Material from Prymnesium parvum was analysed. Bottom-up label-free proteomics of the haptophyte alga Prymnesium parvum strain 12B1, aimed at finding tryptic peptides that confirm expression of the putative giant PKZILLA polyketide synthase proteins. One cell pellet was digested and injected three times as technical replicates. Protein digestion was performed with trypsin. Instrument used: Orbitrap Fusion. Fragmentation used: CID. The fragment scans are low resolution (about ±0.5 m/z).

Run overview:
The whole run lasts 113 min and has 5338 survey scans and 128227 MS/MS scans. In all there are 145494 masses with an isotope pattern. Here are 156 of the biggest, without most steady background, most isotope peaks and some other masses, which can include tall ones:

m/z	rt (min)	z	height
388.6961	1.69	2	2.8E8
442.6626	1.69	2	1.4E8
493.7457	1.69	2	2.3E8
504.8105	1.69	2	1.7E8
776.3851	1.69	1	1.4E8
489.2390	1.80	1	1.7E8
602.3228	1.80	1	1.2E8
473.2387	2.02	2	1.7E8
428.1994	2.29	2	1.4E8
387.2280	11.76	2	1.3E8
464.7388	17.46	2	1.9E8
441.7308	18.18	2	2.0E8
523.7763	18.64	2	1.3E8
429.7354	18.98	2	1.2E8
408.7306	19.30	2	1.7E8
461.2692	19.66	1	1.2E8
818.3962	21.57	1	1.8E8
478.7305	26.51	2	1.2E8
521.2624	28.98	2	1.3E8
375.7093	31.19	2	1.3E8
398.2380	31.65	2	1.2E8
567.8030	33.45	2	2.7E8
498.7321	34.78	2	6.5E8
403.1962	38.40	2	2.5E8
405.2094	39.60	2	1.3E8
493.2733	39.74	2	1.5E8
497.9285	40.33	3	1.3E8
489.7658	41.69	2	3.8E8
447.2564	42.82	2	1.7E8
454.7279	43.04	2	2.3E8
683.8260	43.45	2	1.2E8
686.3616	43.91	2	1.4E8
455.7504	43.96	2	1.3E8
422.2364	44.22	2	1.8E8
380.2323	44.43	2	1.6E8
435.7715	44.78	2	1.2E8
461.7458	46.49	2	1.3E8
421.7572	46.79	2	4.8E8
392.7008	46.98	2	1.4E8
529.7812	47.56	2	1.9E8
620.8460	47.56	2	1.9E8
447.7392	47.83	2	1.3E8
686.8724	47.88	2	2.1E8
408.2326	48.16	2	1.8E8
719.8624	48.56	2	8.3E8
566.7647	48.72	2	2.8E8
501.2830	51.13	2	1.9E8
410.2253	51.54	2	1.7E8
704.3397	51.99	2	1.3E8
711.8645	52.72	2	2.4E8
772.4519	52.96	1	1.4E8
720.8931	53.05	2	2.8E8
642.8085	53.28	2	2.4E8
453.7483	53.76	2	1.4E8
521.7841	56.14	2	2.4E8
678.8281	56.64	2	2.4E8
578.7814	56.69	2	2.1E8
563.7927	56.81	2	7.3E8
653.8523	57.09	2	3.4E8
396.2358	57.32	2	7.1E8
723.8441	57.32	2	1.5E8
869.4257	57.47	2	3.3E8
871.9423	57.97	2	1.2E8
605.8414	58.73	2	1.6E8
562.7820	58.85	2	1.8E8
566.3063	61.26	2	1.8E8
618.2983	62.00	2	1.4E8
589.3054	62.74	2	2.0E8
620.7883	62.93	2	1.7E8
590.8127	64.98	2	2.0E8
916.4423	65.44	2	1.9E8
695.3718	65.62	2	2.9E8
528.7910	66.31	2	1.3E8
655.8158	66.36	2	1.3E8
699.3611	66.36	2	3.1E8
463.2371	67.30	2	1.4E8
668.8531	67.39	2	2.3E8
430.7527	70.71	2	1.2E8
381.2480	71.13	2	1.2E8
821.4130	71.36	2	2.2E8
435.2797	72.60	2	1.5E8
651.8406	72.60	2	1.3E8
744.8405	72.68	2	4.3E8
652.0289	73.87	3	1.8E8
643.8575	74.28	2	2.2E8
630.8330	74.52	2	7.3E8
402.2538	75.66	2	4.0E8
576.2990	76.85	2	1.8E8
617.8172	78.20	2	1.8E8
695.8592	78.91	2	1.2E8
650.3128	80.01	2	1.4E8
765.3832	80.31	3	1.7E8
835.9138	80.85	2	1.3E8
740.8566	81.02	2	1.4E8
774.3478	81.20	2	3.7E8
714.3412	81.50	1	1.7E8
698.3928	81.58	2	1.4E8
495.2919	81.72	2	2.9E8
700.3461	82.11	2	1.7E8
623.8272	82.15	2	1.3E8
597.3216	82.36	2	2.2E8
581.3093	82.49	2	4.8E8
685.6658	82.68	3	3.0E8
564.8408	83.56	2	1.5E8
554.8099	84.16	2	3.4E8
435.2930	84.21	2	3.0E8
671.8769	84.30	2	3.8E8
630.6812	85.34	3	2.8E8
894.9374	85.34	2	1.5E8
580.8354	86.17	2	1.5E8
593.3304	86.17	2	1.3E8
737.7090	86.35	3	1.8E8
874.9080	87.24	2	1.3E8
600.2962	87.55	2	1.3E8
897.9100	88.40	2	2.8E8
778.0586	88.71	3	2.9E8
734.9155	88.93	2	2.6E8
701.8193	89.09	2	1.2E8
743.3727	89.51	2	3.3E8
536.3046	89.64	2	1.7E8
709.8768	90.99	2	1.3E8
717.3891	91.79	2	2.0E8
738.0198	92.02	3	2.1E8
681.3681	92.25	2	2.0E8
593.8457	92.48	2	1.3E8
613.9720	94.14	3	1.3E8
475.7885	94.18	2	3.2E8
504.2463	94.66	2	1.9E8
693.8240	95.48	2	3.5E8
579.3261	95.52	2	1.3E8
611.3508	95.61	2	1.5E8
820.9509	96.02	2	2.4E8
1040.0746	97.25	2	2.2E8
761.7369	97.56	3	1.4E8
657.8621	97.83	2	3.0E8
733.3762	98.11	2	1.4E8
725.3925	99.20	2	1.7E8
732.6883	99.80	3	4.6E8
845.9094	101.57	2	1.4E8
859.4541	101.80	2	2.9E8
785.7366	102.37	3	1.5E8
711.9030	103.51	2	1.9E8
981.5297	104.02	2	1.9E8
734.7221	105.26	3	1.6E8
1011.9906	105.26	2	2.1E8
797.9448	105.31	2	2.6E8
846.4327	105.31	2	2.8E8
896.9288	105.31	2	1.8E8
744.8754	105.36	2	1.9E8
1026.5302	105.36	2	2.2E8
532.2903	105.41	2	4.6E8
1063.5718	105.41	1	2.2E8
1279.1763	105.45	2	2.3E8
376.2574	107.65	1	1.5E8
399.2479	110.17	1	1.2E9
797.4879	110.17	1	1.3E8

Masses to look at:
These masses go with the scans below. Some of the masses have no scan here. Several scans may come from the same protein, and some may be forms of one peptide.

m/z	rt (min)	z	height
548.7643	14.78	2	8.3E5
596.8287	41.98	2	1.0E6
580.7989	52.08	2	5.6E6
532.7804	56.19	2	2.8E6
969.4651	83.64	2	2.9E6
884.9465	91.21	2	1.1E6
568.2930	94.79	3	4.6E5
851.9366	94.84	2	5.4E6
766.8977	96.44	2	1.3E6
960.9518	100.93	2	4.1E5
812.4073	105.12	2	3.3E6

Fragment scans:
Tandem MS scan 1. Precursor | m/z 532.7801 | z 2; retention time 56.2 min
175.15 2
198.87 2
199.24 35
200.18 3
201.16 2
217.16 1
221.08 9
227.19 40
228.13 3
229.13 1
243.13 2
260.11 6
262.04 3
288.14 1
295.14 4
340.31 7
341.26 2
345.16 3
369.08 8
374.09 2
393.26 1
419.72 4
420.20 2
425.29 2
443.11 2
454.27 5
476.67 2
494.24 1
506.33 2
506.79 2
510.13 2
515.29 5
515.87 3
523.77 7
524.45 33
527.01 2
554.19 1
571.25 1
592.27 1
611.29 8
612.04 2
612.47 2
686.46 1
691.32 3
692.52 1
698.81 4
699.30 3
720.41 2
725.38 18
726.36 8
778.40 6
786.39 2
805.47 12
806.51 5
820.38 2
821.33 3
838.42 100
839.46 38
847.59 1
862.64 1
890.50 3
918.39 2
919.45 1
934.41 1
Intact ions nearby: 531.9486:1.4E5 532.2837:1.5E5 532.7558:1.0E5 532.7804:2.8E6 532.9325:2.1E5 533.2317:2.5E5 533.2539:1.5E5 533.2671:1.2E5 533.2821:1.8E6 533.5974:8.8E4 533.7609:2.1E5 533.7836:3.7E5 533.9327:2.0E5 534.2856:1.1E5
Suggested sequence: LILNGEYDK (99%)
Identified fragments: 199.24 (a2+) | 227.19 (b2+) | 262.04 (y2+) | 340.31 (b3+) | 419.72 (y7++) | 425.29 (y3+) | 454.27 (b4+) | 523.77 (precursor-H2O++) | 611.29 (y5+) | 725.38 (y6+) | 726.36 (y6+ isotope) | 820.38 (y7-H2O+) | 821.33 (y7-NH3+) | 838.42 (y7+) | 839.46 (y7+ isotope) | 890.50 (a8+) | 918.39 (b8+) | 919.45 (b8+ isotope)

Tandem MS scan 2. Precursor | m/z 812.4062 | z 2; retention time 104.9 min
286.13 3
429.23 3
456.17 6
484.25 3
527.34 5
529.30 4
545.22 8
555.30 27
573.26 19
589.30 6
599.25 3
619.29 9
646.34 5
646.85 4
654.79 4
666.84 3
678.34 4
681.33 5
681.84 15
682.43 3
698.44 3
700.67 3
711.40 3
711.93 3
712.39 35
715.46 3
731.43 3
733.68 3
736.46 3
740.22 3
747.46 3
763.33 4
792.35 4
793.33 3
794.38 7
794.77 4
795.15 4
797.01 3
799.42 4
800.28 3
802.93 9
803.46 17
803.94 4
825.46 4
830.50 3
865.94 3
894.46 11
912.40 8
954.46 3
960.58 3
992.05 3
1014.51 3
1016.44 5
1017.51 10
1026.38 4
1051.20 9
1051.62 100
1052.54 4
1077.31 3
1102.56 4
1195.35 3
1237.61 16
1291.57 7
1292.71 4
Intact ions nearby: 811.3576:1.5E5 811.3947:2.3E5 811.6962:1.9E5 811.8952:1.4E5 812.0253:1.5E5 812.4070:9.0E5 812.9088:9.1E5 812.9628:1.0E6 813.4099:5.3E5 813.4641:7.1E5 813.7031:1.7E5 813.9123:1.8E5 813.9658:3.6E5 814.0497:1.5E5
Suggested sequence: VEGTWPELPWGPAGK (99%)
Identified fragments: 286.13 (b3+) | 429.23 (y5+) | 545.22 (a5+) | 555.30 (b5-H2O+) | 573.26 (b5+) | 619.29 (y11++) | 698.44 (y13++) | 712.39 (y7+) | 799.42 (b7+) | 803.46 (precursor-H2O++) | 825.46 (y8+) | 894.46 (b8-H2O+) | 912.40 (b8+) | 954.46 (y9+) | 1051.62 (y10+) | 1052.54 (y10+ isotope) | 1237.61 (y11+)

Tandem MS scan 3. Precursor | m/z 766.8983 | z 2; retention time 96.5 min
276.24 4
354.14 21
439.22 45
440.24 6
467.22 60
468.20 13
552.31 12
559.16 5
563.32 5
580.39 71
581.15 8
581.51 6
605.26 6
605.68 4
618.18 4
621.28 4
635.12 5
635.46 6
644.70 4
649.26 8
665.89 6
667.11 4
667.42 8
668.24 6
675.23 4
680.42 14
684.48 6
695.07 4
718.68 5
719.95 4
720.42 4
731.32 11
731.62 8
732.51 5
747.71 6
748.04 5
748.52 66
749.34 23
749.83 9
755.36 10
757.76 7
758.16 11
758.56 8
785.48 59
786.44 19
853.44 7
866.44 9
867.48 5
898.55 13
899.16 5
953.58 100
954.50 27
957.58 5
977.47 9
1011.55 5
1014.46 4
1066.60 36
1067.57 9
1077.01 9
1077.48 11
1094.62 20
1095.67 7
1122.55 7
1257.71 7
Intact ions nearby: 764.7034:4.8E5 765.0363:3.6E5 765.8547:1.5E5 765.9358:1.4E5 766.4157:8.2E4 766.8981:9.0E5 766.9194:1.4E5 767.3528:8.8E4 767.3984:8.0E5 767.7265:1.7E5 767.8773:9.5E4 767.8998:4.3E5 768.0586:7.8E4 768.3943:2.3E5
Suggested sequence: unidentified

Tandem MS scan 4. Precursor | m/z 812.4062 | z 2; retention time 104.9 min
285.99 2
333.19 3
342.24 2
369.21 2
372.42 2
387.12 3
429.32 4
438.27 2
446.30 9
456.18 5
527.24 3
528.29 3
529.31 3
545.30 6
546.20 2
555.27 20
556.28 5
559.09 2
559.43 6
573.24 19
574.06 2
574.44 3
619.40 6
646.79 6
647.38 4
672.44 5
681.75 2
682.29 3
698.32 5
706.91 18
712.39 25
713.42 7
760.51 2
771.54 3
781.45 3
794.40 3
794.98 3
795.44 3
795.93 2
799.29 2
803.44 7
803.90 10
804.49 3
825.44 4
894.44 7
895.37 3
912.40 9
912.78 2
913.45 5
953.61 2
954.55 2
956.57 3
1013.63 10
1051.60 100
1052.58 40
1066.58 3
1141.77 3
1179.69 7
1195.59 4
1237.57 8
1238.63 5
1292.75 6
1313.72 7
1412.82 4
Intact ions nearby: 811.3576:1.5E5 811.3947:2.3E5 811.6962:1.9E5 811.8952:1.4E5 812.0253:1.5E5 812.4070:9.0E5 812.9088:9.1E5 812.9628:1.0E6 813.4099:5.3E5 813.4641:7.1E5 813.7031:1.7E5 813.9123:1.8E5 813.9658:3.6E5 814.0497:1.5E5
Same precursor as scan 2 and at about the same time. Shared peaks include that scan's y5+, y7+, y8+, y9+, y10+, y11+, y11++ and y13++.
Suggested sequence: VEGTWPELPWGPAGK (99%)
Identified fragments: 369.21 (b4-H2O+) | 387.12 (b4+) | 429.32 (y5+) | 545.30 (a5+) | 555.27 (b5-H2O+) | 556.28 (b5-H2O+ isotope) | 573.24 (b5+) | 574.06 (b5+ isotope) | 619.40 (y11++) | 698.32 (y13++) | 712.39 (y7+) | 713.42 (y7+ isotope) | 781.45 (b7-H2O+) | 799.29 (b7+) | 803.44 (precursor-H2O++) | 825.44 (y8+) | 894.44 (b8-H2O+) | 895.37 (b8-H2O+ isotope) | 912.40 (b8+) | 954.55 (y9+) | 1051.60 (y10+) | 1052.58 (y10+ isotope) | 1195.59 (b10+) | 1237.57 (y11+) | 1238.63 (y11+ isotope)

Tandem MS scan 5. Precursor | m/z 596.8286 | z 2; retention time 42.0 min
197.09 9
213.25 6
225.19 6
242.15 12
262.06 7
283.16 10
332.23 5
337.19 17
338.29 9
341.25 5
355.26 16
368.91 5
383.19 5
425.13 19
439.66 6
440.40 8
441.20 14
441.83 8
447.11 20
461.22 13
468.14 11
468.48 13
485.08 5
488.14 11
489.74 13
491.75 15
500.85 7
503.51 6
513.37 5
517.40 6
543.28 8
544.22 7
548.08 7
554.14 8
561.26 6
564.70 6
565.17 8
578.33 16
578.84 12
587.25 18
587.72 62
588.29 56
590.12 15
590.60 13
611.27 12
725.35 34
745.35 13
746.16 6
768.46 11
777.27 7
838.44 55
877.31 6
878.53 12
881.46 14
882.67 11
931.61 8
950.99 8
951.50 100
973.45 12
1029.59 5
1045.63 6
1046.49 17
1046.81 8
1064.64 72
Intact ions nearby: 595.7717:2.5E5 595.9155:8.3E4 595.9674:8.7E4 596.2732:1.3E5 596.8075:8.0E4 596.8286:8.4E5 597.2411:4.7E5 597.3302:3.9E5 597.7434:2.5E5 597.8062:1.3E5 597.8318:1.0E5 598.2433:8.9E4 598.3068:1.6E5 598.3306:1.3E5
Relative to scan 1, the neutral mass is about 128.10 Da heavier. Shared peaks include that scan's y2+, y3+, y5+, y6+ and y7+. Moved by the same mass: scan 1's b2+ to 355.26 (b3+ here), b3+ to 468.48 (b4+ here), b8+ to 1046.49 (b9+ here).
Suggested sequence: KLILNGEYDK (99%)
Identified fragments: 225.19 (b2-NH3+) | 242.15 (b2+) | 262.06 (y2+) | 337.19 (b3-H2O+) | 355.26 (b3+) | 425.13 (y3+) | 440.40 (a4+) | 468.48 (b4+) | 554.14 (y4+) | 587.72 (precursor-H2O++) | 611.27 (y5+) | 725.35 (y6+) | 768.46 (b7+) | 838.44 (y7+) | 931.61 (b8+) | 951.50 (y8+) | 1029.59 (b9-NH3+) | 1046.49 (b9+) | 1064.64 (y9+)

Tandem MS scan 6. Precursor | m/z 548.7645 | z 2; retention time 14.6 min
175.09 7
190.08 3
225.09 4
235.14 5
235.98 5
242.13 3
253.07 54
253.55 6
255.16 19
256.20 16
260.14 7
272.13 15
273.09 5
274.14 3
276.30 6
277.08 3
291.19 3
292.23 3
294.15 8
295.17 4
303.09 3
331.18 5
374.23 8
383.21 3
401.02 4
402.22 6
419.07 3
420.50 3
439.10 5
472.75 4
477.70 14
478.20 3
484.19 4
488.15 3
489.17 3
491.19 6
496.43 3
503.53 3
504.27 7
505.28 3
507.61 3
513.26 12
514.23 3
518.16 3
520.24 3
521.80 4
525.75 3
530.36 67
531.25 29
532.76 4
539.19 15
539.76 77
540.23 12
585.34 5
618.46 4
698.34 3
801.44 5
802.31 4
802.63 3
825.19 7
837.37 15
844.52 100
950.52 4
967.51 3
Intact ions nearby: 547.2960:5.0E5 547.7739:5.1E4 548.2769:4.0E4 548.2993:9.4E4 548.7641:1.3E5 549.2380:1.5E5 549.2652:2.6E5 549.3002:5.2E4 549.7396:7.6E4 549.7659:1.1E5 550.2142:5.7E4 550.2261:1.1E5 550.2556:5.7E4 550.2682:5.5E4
Suggested sequence: DHPETQELK (80%)
Identified fragments: 225.09 (a2+) | 235.14 (b2-H2O+) | 253.07 (b2+) | 260.14 (y2+) | 539.76 (precursor-H2O++) | 618.46 (y5+) | 837.37 (b7+) | 844.52 (y7+) | 950.52 (b8+)

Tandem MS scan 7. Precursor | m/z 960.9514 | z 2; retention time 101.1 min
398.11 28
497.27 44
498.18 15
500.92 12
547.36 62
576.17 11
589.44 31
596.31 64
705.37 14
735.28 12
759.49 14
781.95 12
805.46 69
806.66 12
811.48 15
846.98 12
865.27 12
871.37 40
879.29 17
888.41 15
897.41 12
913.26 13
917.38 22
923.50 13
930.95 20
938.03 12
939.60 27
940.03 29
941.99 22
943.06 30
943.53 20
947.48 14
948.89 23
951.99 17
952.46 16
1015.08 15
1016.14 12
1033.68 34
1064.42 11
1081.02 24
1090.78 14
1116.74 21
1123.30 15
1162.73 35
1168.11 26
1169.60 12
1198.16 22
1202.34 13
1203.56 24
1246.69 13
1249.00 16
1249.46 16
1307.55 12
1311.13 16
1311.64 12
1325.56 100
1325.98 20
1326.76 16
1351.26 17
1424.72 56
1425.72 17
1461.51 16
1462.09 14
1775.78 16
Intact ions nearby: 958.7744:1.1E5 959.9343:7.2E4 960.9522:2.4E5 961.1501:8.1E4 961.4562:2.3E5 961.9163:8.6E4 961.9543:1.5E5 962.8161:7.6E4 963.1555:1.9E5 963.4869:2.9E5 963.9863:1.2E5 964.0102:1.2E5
Suggested sequence: [Gln->pyro-Glu]-QQSAVVYEDLSEEELAK (99%)
Identified fragments: 398.11 (b4+) | 497.27 (b5+) | 498.18 (b5+ isotope) | 589.44 (y5+) | 596.31 (b6+) | 759.49 (b7+) | 805.46 (y7+) | 806.66 (y7+ isotope) | 871.37 (b8-NH3+) | 888.41 (b8+) | 951.99 (precursor-H2O++) | 1033.68 (y9+) | 1116.74 (b10+) | 1162.73 (y10+) | 1203.56 (b11+) | 1307.55 (y11-H2O+) | 1325.56 (y11+) | 1424.72 (y12+) | 1425.72 (y12+ isotope) | 1461.51 (b13+)

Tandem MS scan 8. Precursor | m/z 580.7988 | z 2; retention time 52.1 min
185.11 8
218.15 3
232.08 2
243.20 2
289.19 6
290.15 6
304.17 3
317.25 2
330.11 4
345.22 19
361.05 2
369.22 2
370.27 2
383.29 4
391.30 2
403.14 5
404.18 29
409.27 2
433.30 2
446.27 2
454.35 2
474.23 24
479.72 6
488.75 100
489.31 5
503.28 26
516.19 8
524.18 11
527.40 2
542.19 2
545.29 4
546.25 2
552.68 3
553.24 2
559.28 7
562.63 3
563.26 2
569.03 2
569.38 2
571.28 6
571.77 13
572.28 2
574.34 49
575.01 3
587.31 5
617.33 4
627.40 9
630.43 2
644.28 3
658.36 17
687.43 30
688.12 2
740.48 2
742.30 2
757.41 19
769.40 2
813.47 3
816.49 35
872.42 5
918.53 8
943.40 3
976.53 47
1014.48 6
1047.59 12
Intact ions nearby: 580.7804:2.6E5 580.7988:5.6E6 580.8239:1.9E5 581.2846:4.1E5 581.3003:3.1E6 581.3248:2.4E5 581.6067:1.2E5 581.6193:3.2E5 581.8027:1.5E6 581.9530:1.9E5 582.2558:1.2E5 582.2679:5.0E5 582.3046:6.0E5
Suggested sequence: IAC[Carbamidomethyl]ELAVDAAK (99%)
Identified fragments: 185.11 (b2+) | 218.15 (y2+) | 289.19 (y3+) | 317.25 (a3+) | 345.22 (b3+) | 404.18 (y4+) | 446.27 (a4+) | 474.23 (b4+) | 488.75 (y9++) | 503.28 (y5+) | 524.18 (y10++) | 559.28 (a5+) | 571.77 (precursor-H2O++) | 574.34 (y6+) | 587.31 (b5+) | 630.43 (a6+) | 658.36 (b6+) | 687.43 (y7+) | 757.41 (b7+) | 816.49 (y8+) | 872.42 (b8+) | 943.40 (b9+) | 976.53 (y9+) | 1014.48 (b10+) | 1047.59 (y10+)

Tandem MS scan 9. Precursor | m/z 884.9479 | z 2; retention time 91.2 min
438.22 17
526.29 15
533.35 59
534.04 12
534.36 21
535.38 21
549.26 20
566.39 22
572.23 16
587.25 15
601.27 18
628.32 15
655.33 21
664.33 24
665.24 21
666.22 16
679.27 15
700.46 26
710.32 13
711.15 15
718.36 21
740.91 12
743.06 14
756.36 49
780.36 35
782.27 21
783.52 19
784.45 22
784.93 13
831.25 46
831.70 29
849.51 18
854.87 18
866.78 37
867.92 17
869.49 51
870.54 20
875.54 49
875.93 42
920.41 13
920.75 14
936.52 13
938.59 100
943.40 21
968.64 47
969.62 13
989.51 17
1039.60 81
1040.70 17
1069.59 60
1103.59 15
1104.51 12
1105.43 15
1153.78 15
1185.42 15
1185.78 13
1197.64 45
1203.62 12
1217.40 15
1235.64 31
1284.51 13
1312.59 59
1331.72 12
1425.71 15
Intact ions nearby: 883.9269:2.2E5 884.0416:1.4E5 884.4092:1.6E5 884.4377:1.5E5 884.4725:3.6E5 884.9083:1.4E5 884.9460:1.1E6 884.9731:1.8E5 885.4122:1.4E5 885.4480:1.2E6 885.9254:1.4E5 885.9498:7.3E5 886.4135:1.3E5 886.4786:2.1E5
Suggested sequence: IMVIDGAMGTTIQQYK (99%)
Identified fragments: 438.22 (y3+) | 566.39 (y4+) | 572.23 (b5+) | 700.46 (b7+) | 780.36 (y6+) | 875.54 (precursor-H2O++) | 938.59 (y8+) | 989.51 (b10+) | 1069.59 (y9+) | 1197.64 (y11+) | 1203.62 (b12+) | 1312.59 (y12+) | 1331.72 (b13+) | 1425.71 (y13+)

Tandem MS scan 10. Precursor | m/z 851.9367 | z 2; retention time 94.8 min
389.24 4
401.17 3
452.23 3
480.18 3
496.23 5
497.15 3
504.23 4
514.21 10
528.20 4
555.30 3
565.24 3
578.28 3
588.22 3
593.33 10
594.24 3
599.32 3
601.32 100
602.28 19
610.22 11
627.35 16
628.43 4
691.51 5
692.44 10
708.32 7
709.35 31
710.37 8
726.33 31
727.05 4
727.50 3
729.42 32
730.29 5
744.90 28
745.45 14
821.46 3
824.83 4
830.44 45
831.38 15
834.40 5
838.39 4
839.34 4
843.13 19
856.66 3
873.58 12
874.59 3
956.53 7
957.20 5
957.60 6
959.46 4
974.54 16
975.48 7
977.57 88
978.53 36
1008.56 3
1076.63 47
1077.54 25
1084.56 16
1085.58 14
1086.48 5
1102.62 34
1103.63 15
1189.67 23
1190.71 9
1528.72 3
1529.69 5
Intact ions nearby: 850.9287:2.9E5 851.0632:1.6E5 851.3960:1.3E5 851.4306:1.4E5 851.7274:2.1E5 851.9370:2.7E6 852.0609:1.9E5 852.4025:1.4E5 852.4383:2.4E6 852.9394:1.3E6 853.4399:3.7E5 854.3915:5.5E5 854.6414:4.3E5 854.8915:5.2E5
Suggested sequence: GNNDLLVFTQPDTIR (99%)
Identified fragments: 389.24 (y3+) | 401.17 (b4+) | 496.23 (b5-H2O+) | 504.23 (y4+) | 514.21 (b5+) | 599.32 (a6+) | 601.32 (y5+) | 602.28 (y5+ isotope) | 610.22 (b6-NH3+) | 627.35 (b6+) | 628.43 (b6+ isotope) | 708.32 (b7-H2O+) | 709.35 (y12++ or b7-NH3+) | 726.33 (b7+) | 729.42 (y6+) | 730.29 (y6+ isotope) | 830.44 (y7+) | 831.38 (y7+ isotope) | 843.13 (precursor-H2O++) | 873.58 (b8+) | 874.59 (b8+ isotope) | 956.53 (b9-H2O+) | 959.46 (y8-H2O+) | 974.54 (b9+) | 975.48 (b9+ isotope) | 977.57 (y8+) | 978.53 (y8+ isotope) | 1076.63 (y9+) | 1077.54 (y9+ isotope) | 1084.56 (b10-H2O+) | 1102.62 (b10+) | 1103.63 (b10+ isotope) | 1189.67 (y10+) | 1190.71 (y10+ isotope) | 1528.72 (b14+)

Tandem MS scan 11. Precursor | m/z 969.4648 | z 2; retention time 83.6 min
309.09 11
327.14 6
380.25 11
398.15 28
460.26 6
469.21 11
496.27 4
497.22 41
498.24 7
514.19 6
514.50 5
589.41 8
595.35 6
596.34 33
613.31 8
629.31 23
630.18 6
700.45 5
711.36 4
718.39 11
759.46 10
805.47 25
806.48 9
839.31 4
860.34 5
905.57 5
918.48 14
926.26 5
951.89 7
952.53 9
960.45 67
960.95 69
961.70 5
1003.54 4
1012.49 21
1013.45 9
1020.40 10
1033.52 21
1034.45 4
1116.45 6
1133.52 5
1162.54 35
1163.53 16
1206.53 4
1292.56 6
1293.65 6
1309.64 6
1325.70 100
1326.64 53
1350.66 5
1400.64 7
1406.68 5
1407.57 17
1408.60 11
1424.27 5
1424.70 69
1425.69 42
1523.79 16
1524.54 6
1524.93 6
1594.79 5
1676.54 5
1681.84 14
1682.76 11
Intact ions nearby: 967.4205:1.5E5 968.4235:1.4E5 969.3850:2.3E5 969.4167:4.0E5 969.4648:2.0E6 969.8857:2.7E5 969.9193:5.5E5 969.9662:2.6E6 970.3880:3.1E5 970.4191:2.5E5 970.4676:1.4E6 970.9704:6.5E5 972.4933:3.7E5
Relative to scan 7, this peptide measures about 17.03 Da heavier. The peaks in common include that scan's y5+, y7+, y9+, y10+, y11+ and y12+. Shifted by that mass: scan 7's b5+ to 514.19, b6+ to 613.31, b10+ to 1133.52.
Suggested sequence: QQSAVVYEDLSEEELAK (99%)
Identified fragments: 327.14 (b3-NH3+) | 398.15 (b4-NH3+) | 460.26 (y4+) | 496.27 (b5-H2O+) | 497.22 (b5-NH3+) | 498.24 (b5-NH3+ isotope) | 514.19 (b5+) | 589.41 (y5+) | 595.35 (b6-H2O+) | 596.34 (b6-NH3+) | 613.31 (b6+) | 700.45 (y6-H2O+) | 718.39 (y6+) | 759.46 (b7-NH3+) | 805.47 (y7+) | 806.48 (y7+ isotope) | 918.48 (y8+) | 960.95 (precursor-H2O++) | 1003.54 (b9-NH3+) | 1020.40 (b9+) | 1033.52 (y9+) | 1034.45 (y9+ isotope) | 1116.45 (b10-NH3+) | 1133.52 (b10+) | 1162.54 (y10+) | 1163.53 (y10+ isotope) | 1325.70 (y11+) | 1326.64 (y11+ isotope) | 1406.68 (y12-H2O+) | 1424.70 (y12+) | 1425.69 (y12+ isotope) | 1523.79 (y13+) | 1594.79 (y14+) | 1681.84 (y15+) | 1682.76 (y15+ isotope)

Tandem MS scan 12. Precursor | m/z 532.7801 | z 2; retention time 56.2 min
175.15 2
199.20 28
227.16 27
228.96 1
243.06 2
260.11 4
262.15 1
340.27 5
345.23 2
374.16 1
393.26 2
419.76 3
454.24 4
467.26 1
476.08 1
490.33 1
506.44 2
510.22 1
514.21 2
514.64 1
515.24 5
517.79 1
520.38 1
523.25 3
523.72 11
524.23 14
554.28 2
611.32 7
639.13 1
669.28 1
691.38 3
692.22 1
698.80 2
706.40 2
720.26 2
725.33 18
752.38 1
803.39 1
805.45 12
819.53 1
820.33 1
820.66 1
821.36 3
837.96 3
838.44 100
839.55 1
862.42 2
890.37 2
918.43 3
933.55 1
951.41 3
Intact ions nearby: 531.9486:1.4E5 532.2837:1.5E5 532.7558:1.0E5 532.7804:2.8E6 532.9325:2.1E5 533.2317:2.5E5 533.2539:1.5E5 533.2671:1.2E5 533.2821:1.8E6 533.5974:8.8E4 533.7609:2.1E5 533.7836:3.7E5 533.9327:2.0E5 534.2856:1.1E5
Same precursor as scan 1 and at about the same time. The peaks in common include scan 1's b2+, b3+, b4+, b8+, y5+, y6+, y7+ and y7++.
Suggested sequence: LILNGEYDK (99%)
Identified fragments: 199.20 (a2+) | 227.16 (b2+) | 340.27 (b3+) | 419.76 (y7++) | 454.24 (b4+) | 523.72 (precursor-H2O++) | 611.32 (y5+) | 725.33 (y6+) | 821.36 (y7-NH3+) | 838.44 (y7+) | 839.55 (y7+ isotope) | 918.43 (b8+) | 951.41 (y8+)

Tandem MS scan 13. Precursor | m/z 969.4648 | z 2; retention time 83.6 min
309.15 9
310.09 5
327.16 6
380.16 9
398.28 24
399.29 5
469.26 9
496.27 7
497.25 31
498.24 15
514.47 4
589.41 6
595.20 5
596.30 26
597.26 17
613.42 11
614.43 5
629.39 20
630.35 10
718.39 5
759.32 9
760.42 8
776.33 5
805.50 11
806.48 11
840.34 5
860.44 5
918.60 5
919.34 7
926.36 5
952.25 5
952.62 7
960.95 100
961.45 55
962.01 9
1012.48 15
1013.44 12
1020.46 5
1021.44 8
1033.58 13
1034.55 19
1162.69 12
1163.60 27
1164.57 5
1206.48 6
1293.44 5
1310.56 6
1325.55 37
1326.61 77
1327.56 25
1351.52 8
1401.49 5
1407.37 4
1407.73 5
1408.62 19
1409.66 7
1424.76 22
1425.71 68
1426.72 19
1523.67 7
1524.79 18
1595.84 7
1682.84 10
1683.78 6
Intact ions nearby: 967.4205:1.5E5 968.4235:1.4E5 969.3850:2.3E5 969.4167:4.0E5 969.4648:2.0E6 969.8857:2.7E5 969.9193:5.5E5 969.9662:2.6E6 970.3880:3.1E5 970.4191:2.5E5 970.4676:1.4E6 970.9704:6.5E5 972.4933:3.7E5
Same precursor as scan 11 and at about the same time. Recurring here: scan 11's y5+, y6+, y7+, y8+, y9+, y10+, y11+ and y12+.
Suggested sequence: QQSAVVYEDLSEEELAK (99%)
Identified fragments: 327.16 (b3-NH3+) | 398.28 (b4-NH3+) | 399.29 (b4-NH3+ isotope) | 496.27 (b5-H2O+) | 497.25 (b5-NH3+) | 514.47 (b5+) | 589.41 (y5+) | 596.30 (b6-NH3+) | 613.42 (b6+) | 614.43 (b6+ isotope) | 718.39 (y6+) | 759.32 (b7-NH3+) | 776.33 (b7+) | 805.50 (y7+) | 918.60 (y8+) | 960.95 (precursor-H2O++) | 961.45 (precursor-NH3++) | 1020.46 (b9+) | 1033.58 (y9+) | 1162.69 (y10+) | 1325.55 (y11+) | 1407.73 (y12-NH3+) | 1424.76 (y12+)

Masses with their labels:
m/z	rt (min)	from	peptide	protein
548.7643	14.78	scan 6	DHPETQELK (uncertain)	methionine synthase (A0AB34K906), if the peptide is right
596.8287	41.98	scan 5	KLILNGEYDK	methionine synthase (A0AB34K906)
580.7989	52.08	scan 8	IAC[Carbamidomethyl]ELAVDAAK	methionine synthase (A0AB34K906)
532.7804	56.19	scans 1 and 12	LILNGEYDK	methionine synthase (A0AB34K906)
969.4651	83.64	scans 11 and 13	QQSAVVYEDLSEEELAK	methionine synthase (A0AB34K906)
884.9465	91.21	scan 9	IMVIDGAMGTTIQQYK	methionine synthase (A0AB34K906)
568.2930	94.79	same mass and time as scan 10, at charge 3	GNNDLLVFTQPDTIR	methionine synthase (A0AB34K906)
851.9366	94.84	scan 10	GNNDLLVFTQPDTIR	methionine synthase (A0AB34K906)
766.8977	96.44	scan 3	no label	-
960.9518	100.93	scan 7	[Gln->pyro-Glu]-QQSAVVYEDLSEEELAK	methionine synthase (A0AB34K906)
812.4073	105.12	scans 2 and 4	VEGTWPELPWGPAGK	methionine synthase (A0AB34K906)

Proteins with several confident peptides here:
- Scans 1, 2, 4, 5, 7, 8, 9, 10, 11, 12 and 13: 7 peptides of methionine synthase (AB1Y20_000608, A0AB34K906). These scans cover residues 18-34, 63-77, 95-110, 132-146, 187-197 and 459-468 of its 1341 residues. Scan 6 may belong here too.